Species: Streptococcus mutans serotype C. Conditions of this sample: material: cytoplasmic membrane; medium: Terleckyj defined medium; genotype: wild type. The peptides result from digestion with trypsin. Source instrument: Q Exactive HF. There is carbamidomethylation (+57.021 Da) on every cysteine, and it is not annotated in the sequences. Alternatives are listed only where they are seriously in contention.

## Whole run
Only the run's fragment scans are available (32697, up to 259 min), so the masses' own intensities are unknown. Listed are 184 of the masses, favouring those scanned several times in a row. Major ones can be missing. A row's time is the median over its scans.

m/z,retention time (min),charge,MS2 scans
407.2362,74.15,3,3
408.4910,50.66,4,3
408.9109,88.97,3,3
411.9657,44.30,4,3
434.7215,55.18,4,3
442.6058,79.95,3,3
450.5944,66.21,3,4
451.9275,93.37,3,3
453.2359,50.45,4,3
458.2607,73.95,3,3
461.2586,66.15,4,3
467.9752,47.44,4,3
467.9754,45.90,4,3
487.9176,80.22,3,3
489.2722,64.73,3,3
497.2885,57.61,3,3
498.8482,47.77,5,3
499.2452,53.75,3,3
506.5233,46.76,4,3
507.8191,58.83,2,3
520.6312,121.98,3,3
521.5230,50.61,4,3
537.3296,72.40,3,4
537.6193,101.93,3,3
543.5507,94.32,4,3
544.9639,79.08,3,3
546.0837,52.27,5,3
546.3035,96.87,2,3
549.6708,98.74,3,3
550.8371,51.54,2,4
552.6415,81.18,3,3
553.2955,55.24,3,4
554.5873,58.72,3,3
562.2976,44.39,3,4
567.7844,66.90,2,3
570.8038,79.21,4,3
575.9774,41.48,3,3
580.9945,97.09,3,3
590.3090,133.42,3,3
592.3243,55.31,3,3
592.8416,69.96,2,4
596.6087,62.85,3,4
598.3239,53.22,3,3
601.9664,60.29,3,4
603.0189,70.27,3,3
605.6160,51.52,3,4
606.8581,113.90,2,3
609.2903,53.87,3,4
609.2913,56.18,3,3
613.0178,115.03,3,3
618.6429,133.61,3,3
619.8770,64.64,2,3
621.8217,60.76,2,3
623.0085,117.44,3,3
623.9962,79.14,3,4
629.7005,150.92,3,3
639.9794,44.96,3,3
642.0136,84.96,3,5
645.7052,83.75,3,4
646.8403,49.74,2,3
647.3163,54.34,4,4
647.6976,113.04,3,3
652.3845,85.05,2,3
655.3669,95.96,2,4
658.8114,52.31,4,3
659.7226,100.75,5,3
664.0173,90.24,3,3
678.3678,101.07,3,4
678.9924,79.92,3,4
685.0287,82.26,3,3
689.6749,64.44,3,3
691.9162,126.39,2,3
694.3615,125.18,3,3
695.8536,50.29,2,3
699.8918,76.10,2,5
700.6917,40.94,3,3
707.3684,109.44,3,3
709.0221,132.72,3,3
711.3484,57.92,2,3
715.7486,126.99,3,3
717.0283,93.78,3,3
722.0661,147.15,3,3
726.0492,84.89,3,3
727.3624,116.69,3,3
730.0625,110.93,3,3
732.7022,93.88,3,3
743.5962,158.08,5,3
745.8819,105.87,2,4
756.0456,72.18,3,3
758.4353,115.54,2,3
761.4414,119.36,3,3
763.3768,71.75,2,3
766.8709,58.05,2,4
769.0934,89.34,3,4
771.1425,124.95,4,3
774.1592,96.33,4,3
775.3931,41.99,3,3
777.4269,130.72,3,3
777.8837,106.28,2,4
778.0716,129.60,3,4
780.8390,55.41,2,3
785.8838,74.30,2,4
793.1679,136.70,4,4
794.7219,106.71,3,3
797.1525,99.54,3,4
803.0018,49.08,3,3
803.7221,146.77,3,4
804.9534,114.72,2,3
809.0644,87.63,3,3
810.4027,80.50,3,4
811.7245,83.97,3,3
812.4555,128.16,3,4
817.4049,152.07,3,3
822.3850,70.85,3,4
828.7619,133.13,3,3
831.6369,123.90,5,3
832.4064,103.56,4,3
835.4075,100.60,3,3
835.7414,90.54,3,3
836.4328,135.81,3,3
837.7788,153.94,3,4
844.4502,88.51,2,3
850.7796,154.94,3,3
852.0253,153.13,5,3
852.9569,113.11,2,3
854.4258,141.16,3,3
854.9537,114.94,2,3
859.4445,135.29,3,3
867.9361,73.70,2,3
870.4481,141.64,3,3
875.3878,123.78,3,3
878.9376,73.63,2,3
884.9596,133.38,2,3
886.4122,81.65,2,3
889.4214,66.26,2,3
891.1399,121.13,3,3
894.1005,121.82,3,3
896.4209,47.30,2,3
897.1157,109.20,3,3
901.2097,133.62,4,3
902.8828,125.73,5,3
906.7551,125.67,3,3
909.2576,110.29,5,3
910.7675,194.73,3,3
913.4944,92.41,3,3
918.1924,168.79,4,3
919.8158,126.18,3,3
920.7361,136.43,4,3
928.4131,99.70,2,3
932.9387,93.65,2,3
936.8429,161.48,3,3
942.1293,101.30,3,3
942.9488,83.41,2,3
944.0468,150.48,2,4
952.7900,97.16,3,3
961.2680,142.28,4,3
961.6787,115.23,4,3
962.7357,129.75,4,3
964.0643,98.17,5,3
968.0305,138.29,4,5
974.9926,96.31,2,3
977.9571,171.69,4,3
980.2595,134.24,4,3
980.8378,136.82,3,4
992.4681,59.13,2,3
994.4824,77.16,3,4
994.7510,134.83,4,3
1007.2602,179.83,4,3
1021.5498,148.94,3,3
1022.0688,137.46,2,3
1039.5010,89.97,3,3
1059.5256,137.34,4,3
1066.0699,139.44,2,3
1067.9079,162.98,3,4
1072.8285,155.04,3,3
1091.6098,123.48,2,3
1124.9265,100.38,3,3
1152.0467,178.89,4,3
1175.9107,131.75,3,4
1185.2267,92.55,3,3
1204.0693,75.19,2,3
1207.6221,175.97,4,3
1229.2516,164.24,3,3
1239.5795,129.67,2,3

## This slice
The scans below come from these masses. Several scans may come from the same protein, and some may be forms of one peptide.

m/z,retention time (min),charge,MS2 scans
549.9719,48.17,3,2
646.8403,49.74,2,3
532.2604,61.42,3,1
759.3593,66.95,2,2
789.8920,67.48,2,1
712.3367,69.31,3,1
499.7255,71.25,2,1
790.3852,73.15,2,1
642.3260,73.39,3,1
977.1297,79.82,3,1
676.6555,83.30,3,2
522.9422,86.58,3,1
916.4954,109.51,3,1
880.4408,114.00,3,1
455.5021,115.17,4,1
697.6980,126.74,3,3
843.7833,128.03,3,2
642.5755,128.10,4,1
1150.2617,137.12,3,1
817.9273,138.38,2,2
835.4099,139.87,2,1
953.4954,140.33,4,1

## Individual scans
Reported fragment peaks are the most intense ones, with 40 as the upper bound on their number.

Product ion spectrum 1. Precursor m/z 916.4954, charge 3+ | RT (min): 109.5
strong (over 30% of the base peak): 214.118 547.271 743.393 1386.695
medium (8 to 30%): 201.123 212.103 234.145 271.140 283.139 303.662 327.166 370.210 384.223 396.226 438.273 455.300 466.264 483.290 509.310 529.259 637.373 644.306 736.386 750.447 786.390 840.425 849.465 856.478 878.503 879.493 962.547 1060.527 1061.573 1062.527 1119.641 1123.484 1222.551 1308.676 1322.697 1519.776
Best candidate: VNVGLPANLLQIEPTQGM[+15.9949]IPVPSESK
Estimated confidence: fairly high, 90%
Annotated peaks: 234.145 y2 | 547.271 y5 | 743.393 y7 | 856.478 y8 | 1060.527 y10 | 1386.695 y13 | 214.118 b2 | 370.210 b4 | 483.290 b5 | 878.503 b9 | 1119.641 b11 | 529.259 y5-H2O | 1322.697 y13-CH4SO | 466.264 b5-NH3 | 455.300 a5 | 271.140 int(NVG) | 283.139 int(PAN) | 327.166 int(PTQ) | 384.223 int(NVGL) | 396.226 int(LPAN) | 509.310 int(PANLL) | 644.306 int(PTQGM[+15.9949]I)

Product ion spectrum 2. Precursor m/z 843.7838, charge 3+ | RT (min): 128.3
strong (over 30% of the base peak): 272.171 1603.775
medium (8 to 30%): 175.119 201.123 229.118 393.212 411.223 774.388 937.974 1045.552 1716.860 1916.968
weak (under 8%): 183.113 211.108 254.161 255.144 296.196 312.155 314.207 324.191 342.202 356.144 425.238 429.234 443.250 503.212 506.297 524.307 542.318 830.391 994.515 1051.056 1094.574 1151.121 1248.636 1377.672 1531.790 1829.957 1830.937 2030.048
Best candidate: EVISLIPEEFIVDGFQGIRDPR
Estimated confidence: fairly high, 90%
Annotated peaks: 175.119 y1 | 272.171 y2 | 1045.552 y9 | 937.974 y16++ | 994.515 y17++ | 1051.056 y18++ | 1094.574 y19++ | 1151.121 y20++ | 229.118 b2 | 342.202 b3 | 429.234 b4 | 542.318 b5 | 254.161 y2-H2O | 255.144 y2-NH3 | 211.108 b2-H2O | 324.191 b3-H2O | 411.223 b4-H2O | 524.307 b5-H2O | 201.123 a2 | 314.207 a3 | 356.144 int(PEE) | 503.212 int(PEEF)

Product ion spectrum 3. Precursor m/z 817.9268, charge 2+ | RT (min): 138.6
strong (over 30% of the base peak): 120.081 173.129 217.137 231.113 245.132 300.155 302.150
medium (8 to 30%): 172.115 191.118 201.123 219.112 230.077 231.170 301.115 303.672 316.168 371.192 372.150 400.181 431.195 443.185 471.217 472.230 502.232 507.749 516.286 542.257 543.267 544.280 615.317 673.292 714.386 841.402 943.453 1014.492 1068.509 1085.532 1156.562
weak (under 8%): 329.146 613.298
Best candidate: MLADLAVNDAAAFTVL
Estimated confidence: high, 99%
Annotated peaks: 231.170 y2 | 245.132 b2 | 316.168 b3 | 431.195 b4 | 544.280 b5 | 615.317 b6 | 714.386 b7 | 943.453 b9 | 1014.492 b10 | 1085.532 b11 | 1156.562 b12 | 1068.509 b11-NH3 | 217.137 a2 | 516.286 a5 | 173.129 int(TV-CO) | 191.118 int(AF-CO) | 201.123 int(TV) | 219.112 int(AF) | 230.077 int(ND) | 300.155 int(LAD) | 301.115 int(NDA) | 329.146 int(VND) | 371.192 int(ADLA) | 372.150 int(NDAA) | 400.181 int(AVND) | 120.081 immonium F

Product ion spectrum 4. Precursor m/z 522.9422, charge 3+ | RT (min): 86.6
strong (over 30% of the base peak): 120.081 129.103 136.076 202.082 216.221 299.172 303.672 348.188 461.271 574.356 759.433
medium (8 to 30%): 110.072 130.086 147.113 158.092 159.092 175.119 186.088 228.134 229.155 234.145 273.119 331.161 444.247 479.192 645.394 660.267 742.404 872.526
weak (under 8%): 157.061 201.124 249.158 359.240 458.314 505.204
Best candidate: SNAATSYINAIINSK
Estimated confidence: high, 99%
Annotated peaks: 147.113 y1 | 234.145 y2 | 348.188 y3 | 461.271 y4 | 574.356 y5 | 645.394 y6 | 759.433 y7 | 872.526 y8 | 202.082 b2 | 273.119 b3 | 129.103 y1-H2O | 130.086 y1-NH3 | 331.161 y3-NH3 | 444.247 y4-NH3 | 742.404 y7-NH3 | 158.092 int(NA-CO) | 186.088 int(NA) | 228.134 int(IN) | 299.172 int(INA) | 136.076 immonium Y

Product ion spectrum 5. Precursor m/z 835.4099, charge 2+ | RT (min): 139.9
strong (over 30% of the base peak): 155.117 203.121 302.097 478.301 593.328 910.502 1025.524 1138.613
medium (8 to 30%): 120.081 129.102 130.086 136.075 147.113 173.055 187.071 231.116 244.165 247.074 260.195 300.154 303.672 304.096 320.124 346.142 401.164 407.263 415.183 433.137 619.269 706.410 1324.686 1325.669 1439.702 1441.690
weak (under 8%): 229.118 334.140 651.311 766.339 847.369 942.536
Best candidate: VMDGELDGFIDAFLK
Estimated confidence: high, 99%
Annotated peaks: 147.113 y1 | 260.195 y2 | 407.263 y3 | 478.301 y4 | 593.328 y5 | 706.410 y6 | 910.502 y8 | 1025.524 y9 | 1138.613 y10 | 1324.686 y12 | 1439.702 y13 | 231.116 b2 | 346.142 b3 | 129.102 y1-H2O | 130.086 y1-NH3 | 203.121 a2 | 173.055 int(DG) | 187.071 int(GE) | 229.118 int(LD) | 247.074 int(MD) | 300.154 int(GEL) | 302.097 int(DGE) | 304.096 int(MDG) | 320.124 int(DGF) | 334.140 int(DAF) | 415.183 int(DGEL) | 433.137 int(MDGE) | 120.081 immonium F

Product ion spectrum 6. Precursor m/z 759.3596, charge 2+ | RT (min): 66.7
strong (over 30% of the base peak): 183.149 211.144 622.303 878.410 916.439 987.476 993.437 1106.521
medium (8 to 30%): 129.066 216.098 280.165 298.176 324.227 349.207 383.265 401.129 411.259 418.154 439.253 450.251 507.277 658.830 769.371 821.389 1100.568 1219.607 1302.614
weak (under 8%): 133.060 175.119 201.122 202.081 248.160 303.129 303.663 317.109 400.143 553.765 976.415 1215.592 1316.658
Best candidate: no confident match

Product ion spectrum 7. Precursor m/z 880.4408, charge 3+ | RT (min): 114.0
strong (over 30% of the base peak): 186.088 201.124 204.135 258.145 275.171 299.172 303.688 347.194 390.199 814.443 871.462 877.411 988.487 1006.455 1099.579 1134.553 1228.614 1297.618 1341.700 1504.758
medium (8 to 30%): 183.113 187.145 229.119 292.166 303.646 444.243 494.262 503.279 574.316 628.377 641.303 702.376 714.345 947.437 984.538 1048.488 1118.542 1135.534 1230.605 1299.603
Best candidate: EVVSANEKMLHQQEQDKAAVEQK
Estimated confidence: fairly high, 90%
Annotated peaks: 275.171 y2 | 503.279 y4 | 574.316 y5 | 229.119 b2 | 988.487 b9 | 1118.542 b20++ | 258.145 y2-NH3 | 871.462 y8-NH3 | 201.124 a2
Further peaks fit a co-eluting peptide: SRGLTLADGIDEIYKEYGYFAEK/3 at m/z 880.11, with 347.194 y3 | 494.262 y4 | 628.377 b6 | 714.345 y6 | 814.443 b8 | 877.411 y7 | 984.538 b10 | 1006.455 y8 | 1228.614 b12 | 1341.700 b13 | 1504.758 b14

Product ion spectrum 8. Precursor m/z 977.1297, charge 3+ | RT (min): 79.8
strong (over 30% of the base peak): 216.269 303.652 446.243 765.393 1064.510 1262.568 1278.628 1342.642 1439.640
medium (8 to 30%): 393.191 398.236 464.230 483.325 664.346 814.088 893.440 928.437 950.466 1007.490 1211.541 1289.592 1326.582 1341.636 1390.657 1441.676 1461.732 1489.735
Best candidate: SVLNEGEREFGATVIDM[+15.9949]GGGQTTVASMR picked at isotope +1
Estimated confidence: fairly high, 90%
Annotated peaks: 393.191 y3 | 464.230 y4 | 664.346 y6 | 765.393 y7 | 893.440 y8 | 950.466 y9 | 1007.490 y10 | 1064.510 y11 | 1211.541 y12 | 1326.582 y13 | 1439.640 y14 | 1289.592 b12 | 1390.657 b13 | 1489.735 b14 | 1262.568 y13-CH4SO | 1461.732 a14

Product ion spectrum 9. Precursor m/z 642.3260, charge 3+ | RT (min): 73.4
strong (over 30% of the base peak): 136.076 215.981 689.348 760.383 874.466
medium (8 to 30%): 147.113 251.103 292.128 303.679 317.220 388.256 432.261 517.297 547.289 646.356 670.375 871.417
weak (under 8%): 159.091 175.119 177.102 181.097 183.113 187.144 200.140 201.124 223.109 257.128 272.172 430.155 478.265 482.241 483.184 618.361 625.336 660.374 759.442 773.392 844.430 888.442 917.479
Best candidate: GFKVDVLDYQAGDEAGIK
Estimated confidence: high, 99%
Annotated peaks: 147.113 y1 | 317.220 y3 | 388.256 y4 | 517.297 y5 | 689.348 y7 | 760.383 y8 | 888.442 y9 | 432.261 b4 | 547.289 b5 | 646.356 b6 | 759.442 b7 | 874.466 b8 | 871.417 y9-NH3 | 177.102 a2 | 618.361 a6 | 292.128 int(YQ) | 136.076 immonium Y

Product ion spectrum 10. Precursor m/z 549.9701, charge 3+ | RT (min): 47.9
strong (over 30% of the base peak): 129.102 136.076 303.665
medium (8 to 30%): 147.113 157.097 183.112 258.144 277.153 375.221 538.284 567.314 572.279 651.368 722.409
Best candidate: QVKVEVDQAIYVEK
Estimated confidence: fairly high, 90%
Annotated peaks: 147.113 y1 | 375.221 y3 | 538.284 y4 | 651.368 y5 | 722.409 y6 | 129.102 y1-H2O | 258.144 y2-H2O | 567.314 b5-NH3 | 277.153 int(IY) | 136.076 immonium Y

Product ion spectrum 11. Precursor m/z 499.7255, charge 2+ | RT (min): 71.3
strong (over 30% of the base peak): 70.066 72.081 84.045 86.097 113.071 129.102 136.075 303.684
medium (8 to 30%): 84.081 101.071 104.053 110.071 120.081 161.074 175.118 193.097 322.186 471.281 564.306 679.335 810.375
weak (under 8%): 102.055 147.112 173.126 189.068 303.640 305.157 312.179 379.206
Best candidate: GMMDLEFR
Estimated confidence: high, 99%
Annotated peaks: 175.118 y1 | 322.186 y2 | 564.306 y4 | 679.335 y5 | 810.375 y6 | 189.068 b2 | 305.157 y2-NH3 | 161.074 a2 | 84.045 immonium E-H2O | 86.097 immonium L/I | 102.055 immonium E | 104.053 immonium M | 120.081 immonium F

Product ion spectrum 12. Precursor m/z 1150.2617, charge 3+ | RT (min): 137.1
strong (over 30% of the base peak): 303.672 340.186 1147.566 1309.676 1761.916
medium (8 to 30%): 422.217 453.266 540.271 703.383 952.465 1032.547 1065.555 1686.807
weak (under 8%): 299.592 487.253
Best candidate: GIHNPLASEIDPELAEPELLPFLELSNSQFK picked at isotope +1
Estimated confidence: fairly high, 90%
Annotated peaks: 952.465 y8 | 1065.555 y9 | 1309.676 y11 | 1761.916 y15 | 422.217 b4 | 703.383 b7 | 1032.547 b10 | 1147.566 b11 | 1686.807 b16 | 340.186 int(PEL) | 453.266 int(PELL) | 487.253 int(PFLE)

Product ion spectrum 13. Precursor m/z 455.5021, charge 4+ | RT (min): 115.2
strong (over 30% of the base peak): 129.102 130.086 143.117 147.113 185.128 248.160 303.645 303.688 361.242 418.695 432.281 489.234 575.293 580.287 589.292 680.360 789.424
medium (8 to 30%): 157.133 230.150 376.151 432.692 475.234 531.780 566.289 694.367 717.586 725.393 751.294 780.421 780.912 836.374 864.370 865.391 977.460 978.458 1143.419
Best candidate: AGIEVENIIISPLALTK plus a calcium ion in place of two protons (+37.947 Da), site not determined
Estimated confidence: fairly high, 90%
Annotated peaks: 147.113 y1 | 248.160 y2 | 361.242 y3 | 432.281 y4 | 789.424 y14++ | 751.294 b7 | 864.370 b8 | 977.460 b9 | 129.102 y1-H2O | 130.086 y1-NH3 | 230.150 y2-H2O | 780.421 y14-H2O++ | 780.912 y14-NH3++ | 978.458 b9 M+1

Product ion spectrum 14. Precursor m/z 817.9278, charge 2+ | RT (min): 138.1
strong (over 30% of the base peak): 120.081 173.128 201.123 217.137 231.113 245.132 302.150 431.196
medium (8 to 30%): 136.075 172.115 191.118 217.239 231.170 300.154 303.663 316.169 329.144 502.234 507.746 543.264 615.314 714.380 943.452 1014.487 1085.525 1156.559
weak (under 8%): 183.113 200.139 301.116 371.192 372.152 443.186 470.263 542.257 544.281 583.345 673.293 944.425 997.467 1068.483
The same precursor as scan 3. The peaks in common include scan 3's b5, b6, b7, b9, b10, b11, b12 and y2.
Best candidate: MLADLAVNDAAAFTVL
Estimated confidence: high, 99%
Annotated peaks: 231.170 y2 | 245.132 b2 | 316.169 b3 | 431.196 b4 | 544.281 b5 | 615.314 b6 | 714.380 b7 | 943.452 b9 | 1014.487 b10 | 1085.525 b11 | 1156.559 b12 | 997.467 b10-NH3 | 1068.483 b11-NH3 | 217.137 a2 | 173.128 int(TV-CO) | 183.113 int(TV-H2O) | 201.123 int(TV) | 300.154 int(LAD) | 301.116 int(NDA) | 329.144 int(VND) | 371.192 int(ADLA) | 372.152 int(NDAA) | 120.081 immonium F

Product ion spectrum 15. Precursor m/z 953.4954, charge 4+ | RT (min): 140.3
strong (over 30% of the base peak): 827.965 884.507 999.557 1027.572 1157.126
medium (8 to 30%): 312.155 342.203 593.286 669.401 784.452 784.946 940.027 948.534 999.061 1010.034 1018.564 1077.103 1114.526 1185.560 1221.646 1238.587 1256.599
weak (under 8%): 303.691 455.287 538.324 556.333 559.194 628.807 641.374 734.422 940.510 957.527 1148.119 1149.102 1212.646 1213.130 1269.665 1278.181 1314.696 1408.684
Best candidate: unidentified

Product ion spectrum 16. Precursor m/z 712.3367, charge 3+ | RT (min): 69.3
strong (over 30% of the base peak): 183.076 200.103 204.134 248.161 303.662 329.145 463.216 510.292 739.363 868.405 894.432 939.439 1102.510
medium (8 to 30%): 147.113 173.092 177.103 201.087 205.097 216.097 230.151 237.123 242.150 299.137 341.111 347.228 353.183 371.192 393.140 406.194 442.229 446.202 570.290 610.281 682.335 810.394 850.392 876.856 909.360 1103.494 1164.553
Best candidate: AQELQFTNTYAEGGDYVTK
Estimated confidence: high, 99%
Annotated peaks: 147.113 y1 | 248.161 y2 | 347.228 y3 | 510.292 y4 | 682.335 y6 | 739.363 y7 | 868.405 y8 | 939.439 y9 | 1102.510 y10 | 200.103 b2 | 329.145 b3 | 442.229 b4 | 570.290 b5 | 230.151 y2-H2O | 850.392 y8-H2O | 183.076 b2-NH3 | 173.092 int(AE-CO) | 201.087 int(AE) | 216.097 int(TN) | 242.150 int(LQ) | 353.183 int(QEL-H2O) | 371.192 int(QEL) | 393.140 int(GGDY)

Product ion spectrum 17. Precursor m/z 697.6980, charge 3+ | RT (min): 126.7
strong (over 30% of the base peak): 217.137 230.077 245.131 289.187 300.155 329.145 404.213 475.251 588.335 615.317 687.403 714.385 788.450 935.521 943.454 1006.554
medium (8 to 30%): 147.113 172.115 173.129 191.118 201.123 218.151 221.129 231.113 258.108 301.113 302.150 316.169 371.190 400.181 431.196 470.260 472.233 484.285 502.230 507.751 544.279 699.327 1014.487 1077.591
Compared with scan 14, the neutral mass is about 456.23 Da heavier. Shared peaks include that scan's b2, b3, b4, b5, b6, b7, b9 and b10. Moved by the same mass: scan 14's y2 to 687.403 (y7 here).
Best candidate: MLADLAVNDAAAFTVLADAAK
Estimated confidence: high, 99%
Annotated peaks: 147.113 y1 | 218.151 y2 | 289.187 y3 | 404.213 y4 | 475.251 y5 | 588.335 y6 | 687.403 y7 | 788.450 y8 | 935.521 y9 | 1006.554 y10 | 1077.591 y11 | 245.131 b2 | 316.169 b3 | 431.196 b4 | 544.279 b5 | 615.317 b6 | 714.385 b7 | 943.454 b9 | 1014.487 b10 | 201.123 y2-NH3 | 217.137 a2 | 230.077 int(ND) | 258.108 int(DAA) | 300.155 int(LAD) | 301.113 int(NDA) | 329.145 int(VND) | 371.190 int(ADLA) | 400.181 int(AVND)

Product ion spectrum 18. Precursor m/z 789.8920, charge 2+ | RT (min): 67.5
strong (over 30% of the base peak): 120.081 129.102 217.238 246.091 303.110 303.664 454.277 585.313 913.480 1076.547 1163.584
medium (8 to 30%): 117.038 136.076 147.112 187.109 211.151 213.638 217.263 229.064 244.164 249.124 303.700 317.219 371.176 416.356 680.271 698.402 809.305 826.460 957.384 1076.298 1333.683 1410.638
Best candidate: MNGLSYSQLMHGLK
Estimated confidence: high, 99%
Annotated peaks: 147.112 y1 | 317.219 y3 | 454.277 y4 | 585.313 y5 | 698.402 y6 | 826.460 y7 | 913.480 y8 | 1076.547 y9 | 1163.584 y10 | 1333.683 y12 | 246.091 b2 | 303.110 b3 | 129.102 y1-H2O | 229.064 b2-NH3 | 136.076 immonium Y

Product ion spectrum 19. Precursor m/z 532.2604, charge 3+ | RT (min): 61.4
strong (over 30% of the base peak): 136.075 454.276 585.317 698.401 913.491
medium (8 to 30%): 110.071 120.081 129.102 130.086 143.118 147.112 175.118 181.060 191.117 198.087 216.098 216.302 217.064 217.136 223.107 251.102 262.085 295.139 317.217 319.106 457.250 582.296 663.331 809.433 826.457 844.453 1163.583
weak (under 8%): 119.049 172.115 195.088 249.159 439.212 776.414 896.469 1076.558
Against scan 18, the neutral mass is about 15.99 Da heavier. Recurring here: scan 18's y3, y4, y5, y6, y7, y8, y9 and y10. Shifted by that mass: that scan's b2 to 262.085, b3 to 319.106.
Best candidate: M[+15.9949]NGLSYSQLMHGLK
Estimated confidence: high, 99%
Annotated peaks: 147.112 y1 | 317.217 y3 | 454.276 y4 | 585.317 y5 | 698.401 y6 | 826.457 y7 | 913.491 y8 | 457.250 y8++ | 1076.558 y9 | 1163.583 y10 | 582.296 y10++ | 262.085 b2 | 319.106 b3 | 129.102 y1-H2O | 130.086 y1-NH3 | 809.433 y7-NH3 | 896.469 y8-NH3 | 198.087 b2-CH4SO | 195.088 int(HG) | 216.098 int(SQ) | 223.107 int(SY-CO) | 251.102 int(SY) | 439.212 int(LMHG) | 110.071 immonium H | 136.075 immonium Y

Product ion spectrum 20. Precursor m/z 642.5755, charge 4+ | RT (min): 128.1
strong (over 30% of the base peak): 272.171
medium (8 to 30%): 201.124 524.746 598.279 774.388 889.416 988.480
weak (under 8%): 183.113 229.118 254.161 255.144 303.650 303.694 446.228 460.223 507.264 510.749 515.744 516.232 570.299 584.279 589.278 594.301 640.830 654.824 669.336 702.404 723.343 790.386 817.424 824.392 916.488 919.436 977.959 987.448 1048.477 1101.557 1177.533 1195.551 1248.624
Best candidate: EVISLIPEEFIVDGFQGIRDPR plus a calcium ion in place of two protons (+37.947 Da), site not determined
Estimated confidence: low, 40%
Next best: none of these (low, 60%)
Annotated peaks: 272.171 y2 | 507.264 y13+++ | 229.118 b2 | 919.436 b8 | 1048.477 b9 | 1195.551 b10 | 254.161 y2-H2O | 255.144 y2-NH3 | 1177.533 b10-H2O | 201.124 a2

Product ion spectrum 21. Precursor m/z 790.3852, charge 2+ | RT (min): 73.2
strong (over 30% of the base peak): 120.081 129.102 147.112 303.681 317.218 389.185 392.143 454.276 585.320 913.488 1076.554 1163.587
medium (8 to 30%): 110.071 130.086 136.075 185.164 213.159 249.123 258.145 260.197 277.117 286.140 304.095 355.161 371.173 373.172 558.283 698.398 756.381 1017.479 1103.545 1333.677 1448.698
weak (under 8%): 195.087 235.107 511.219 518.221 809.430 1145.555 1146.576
Against scan 18, this peptide measures about 0.99 Da heavier. Recurring here: scan 18's y3, y4, y5, y6, y8, y9, y10 and y12. Moved by the same mass: scan 18's b3 to 304.095.
Best candidate: MN[+0.9840]GLSYSQLMHGLK
Estimated confidence: high, 98%
Annotated peaks: 147.112 y1 | 260.197 y2 | 317.218 y3 | 454.276 y4 | 585.320 y5 | 698.398 y6 | 913.488 y8 | 1076.554 y9 | 1163.587 y10 | 1333.677 y12 | 1448.698 y13 | 304.095 b3 | 129.102 y1-H2O | 130.086 y1-NH3 | 809.430 y7-NH3 | 195.087 int(HG) | 258.145 int(GLS) | 286.140 int(N[+0.9840]GL) | 373.172 int(N[+0.9840]GLS) | 110.071 immonium H | 136.075 immonium Y

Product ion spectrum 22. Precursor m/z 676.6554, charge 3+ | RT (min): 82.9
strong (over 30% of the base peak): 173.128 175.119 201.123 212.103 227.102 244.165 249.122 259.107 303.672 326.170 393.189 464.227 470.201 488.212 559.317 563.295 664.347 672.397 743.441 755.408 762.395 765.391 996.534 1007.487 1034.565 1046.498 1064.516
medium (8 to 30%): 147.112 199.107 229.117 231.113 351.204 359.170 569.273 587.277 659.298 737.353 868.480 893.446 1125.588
Best candidate: EFGATVIDMGGGQTTVASMR
Estimated confidence: fairly high, 90%
Annotated peaks: 175.119 y1 | 393.189 y3 | 464.227 y4 | 563.295 y5 | 664.347 y6 | 765.391 y7 | 893.446 y8 | 1007.487 y10 | 1064.516 y11 | 1046.498 y11-H2O | 259.107 b2-H2O | 488.212 b5-H2O | 587.277 b6-H2O | 249.122 a2 | 173.128 int(TV-CO) | 201.123 int(TV) | 229.117 int(ID)

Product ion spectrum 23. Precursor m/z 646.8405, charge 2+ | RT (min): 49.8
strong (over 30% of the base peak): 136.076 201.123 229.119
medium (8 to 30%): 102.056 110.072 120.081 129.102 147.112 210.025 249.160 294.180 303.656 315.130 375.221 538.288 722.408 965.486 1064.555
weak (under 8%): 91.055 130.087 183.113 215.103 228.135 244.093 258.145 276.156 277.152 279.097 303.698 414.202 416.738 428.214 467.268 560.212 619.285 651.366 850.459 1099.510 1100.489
Compared with scan 10, this peptide measures about 355.22 Da lighter. Recurring here: that scan's y1, y3, y4, y5 and y6.
Best candidate: VEVDQAIYVEK
Estimated confidence: high, 99%
Annotated peaks: 147.112 y1 | 276.156 y2 | 375.221 y3 | 538.288 y4 | 651.366 y5 | 722.408 y6 | 850.459 y7 | 965.486 y8 | 1064.555 y9 | 229.119 b2 | 129.102 y1-H2O | 130.087 y1-NH3 | 258.145 y2-H2O | 416.738 y7-H2O++ | 201.123 a2 | 215.103 int(VD) | 244.093 int(DQ) | 249.160 int(IY-CO) | 277.152 int(IY) | 315.130 int(DQA) | 428.214 int(DQAI) | 102.056 immonium E | 136.076 immonium Y

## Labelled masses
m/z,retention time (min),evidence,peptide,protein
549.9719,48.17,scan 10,QVKVEVDQAIYVEK,rplU
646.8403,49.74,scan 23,VEVDQAIYVEK,rplU
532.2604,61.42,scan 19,M[+15.9949]NGLSYSQLMHGLK,rplT
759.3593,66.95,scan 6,unknown,-
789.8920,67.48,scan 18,MNGLSYSQLMHGLK,rplT
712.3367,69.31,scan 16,AQELQFTNTYAEGGDYVTK,ftsA
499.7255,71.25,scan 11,GMMDLEFR,queG
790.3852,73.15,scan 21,MN[+0.9840]GLSYSQLMHGLK,rplT
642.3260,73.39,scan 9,GFKVDVLDYQAGDEAGIK,prfB
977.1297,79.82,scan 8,SVLNEGEREFGATVIDM[+15.9949]GGGQTTVASMR picked at isotope +1,ftsA
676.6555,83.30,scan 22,EFGATVIDMGGGQTTVASMR,ftsA
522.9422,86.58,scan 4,SNAATSYINAIINSK,Glucan-binding protein B (Q938V1)
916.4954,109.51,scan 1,VNVGLPANLLQIEPTQGM[+15.9949]IPVPSESK,ftsA
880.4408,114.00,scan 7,EVVSANEKMLHQQEQDKAAVEQK,Glucan-binding protein B (Q938V1)
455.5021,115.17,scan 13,AGIEVENIIISPLALTK + a calcium ion in place of two protons (+37.947 Da) (site open),ftsA
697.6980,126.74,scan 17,MLADLAVNDAAAFTVLADAAK,rplT
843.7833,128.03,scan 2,EVISLIPEEFIVDGFQGIRDPR,ftsA
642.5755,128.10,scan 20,EVISLIPEEFIVDGFQGIRDPR + a calcium ion in place of two protons (+37.947 Da) (site open) (only a guess),"ftsA, if the peptide is right"
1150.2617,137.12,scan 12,GIHNPLASEIDPELAEPELLPFLELSNSQFK picked at isotope +1,queG
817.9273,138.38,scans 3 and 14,MLADLAVNDAAAFTVL,rplT
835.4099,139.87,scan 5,VMDGELDGFIDAFLK,prfB
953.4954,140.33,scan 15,unknown,-

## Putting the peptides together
- Scans 1, 2, 8, 13, 16 and 22: 6 peptides of Cell division protein FtsA (ftsA, A0AAX1JZP4). These scans cover residues 75-100, 124-145 and 176-239 of its 453 residues. Scan 20 may belong here too.
- Scans 3, 14, 17, 18, 19 and 21: 3 peptides of Large ribosomal subunit protein bL20 (rplT, Q8DV20). These scans cover residues 71-84 and 94-114 of its 119 residues.
- Scans 4 and 7: 2 peptides of Glucan-binding protein B (Q938V1). These scans cover residues 114-128 and 142-164 of its 432 residues.
- Scans 5 and 9: 2 peptides of Peptide chain release factor 2 (prfB, A0AAX1K595). These scans cover residues 157-174 and 346-360 of its 364 residues.
- Scans 10 and 23: 2 peptides of Large ribosomal subunit protein bL21 (rplU, Q8DUQ6). These scans cover residues 13-26 of its 104 residues.
- Scans 11 and 12: 2 peptides of tRNA epoxyqueuosine(34) reductase QueG (queG, A0AAX1K3K0). These scans cover residues 221-228 and 250-280 of its 374 residues.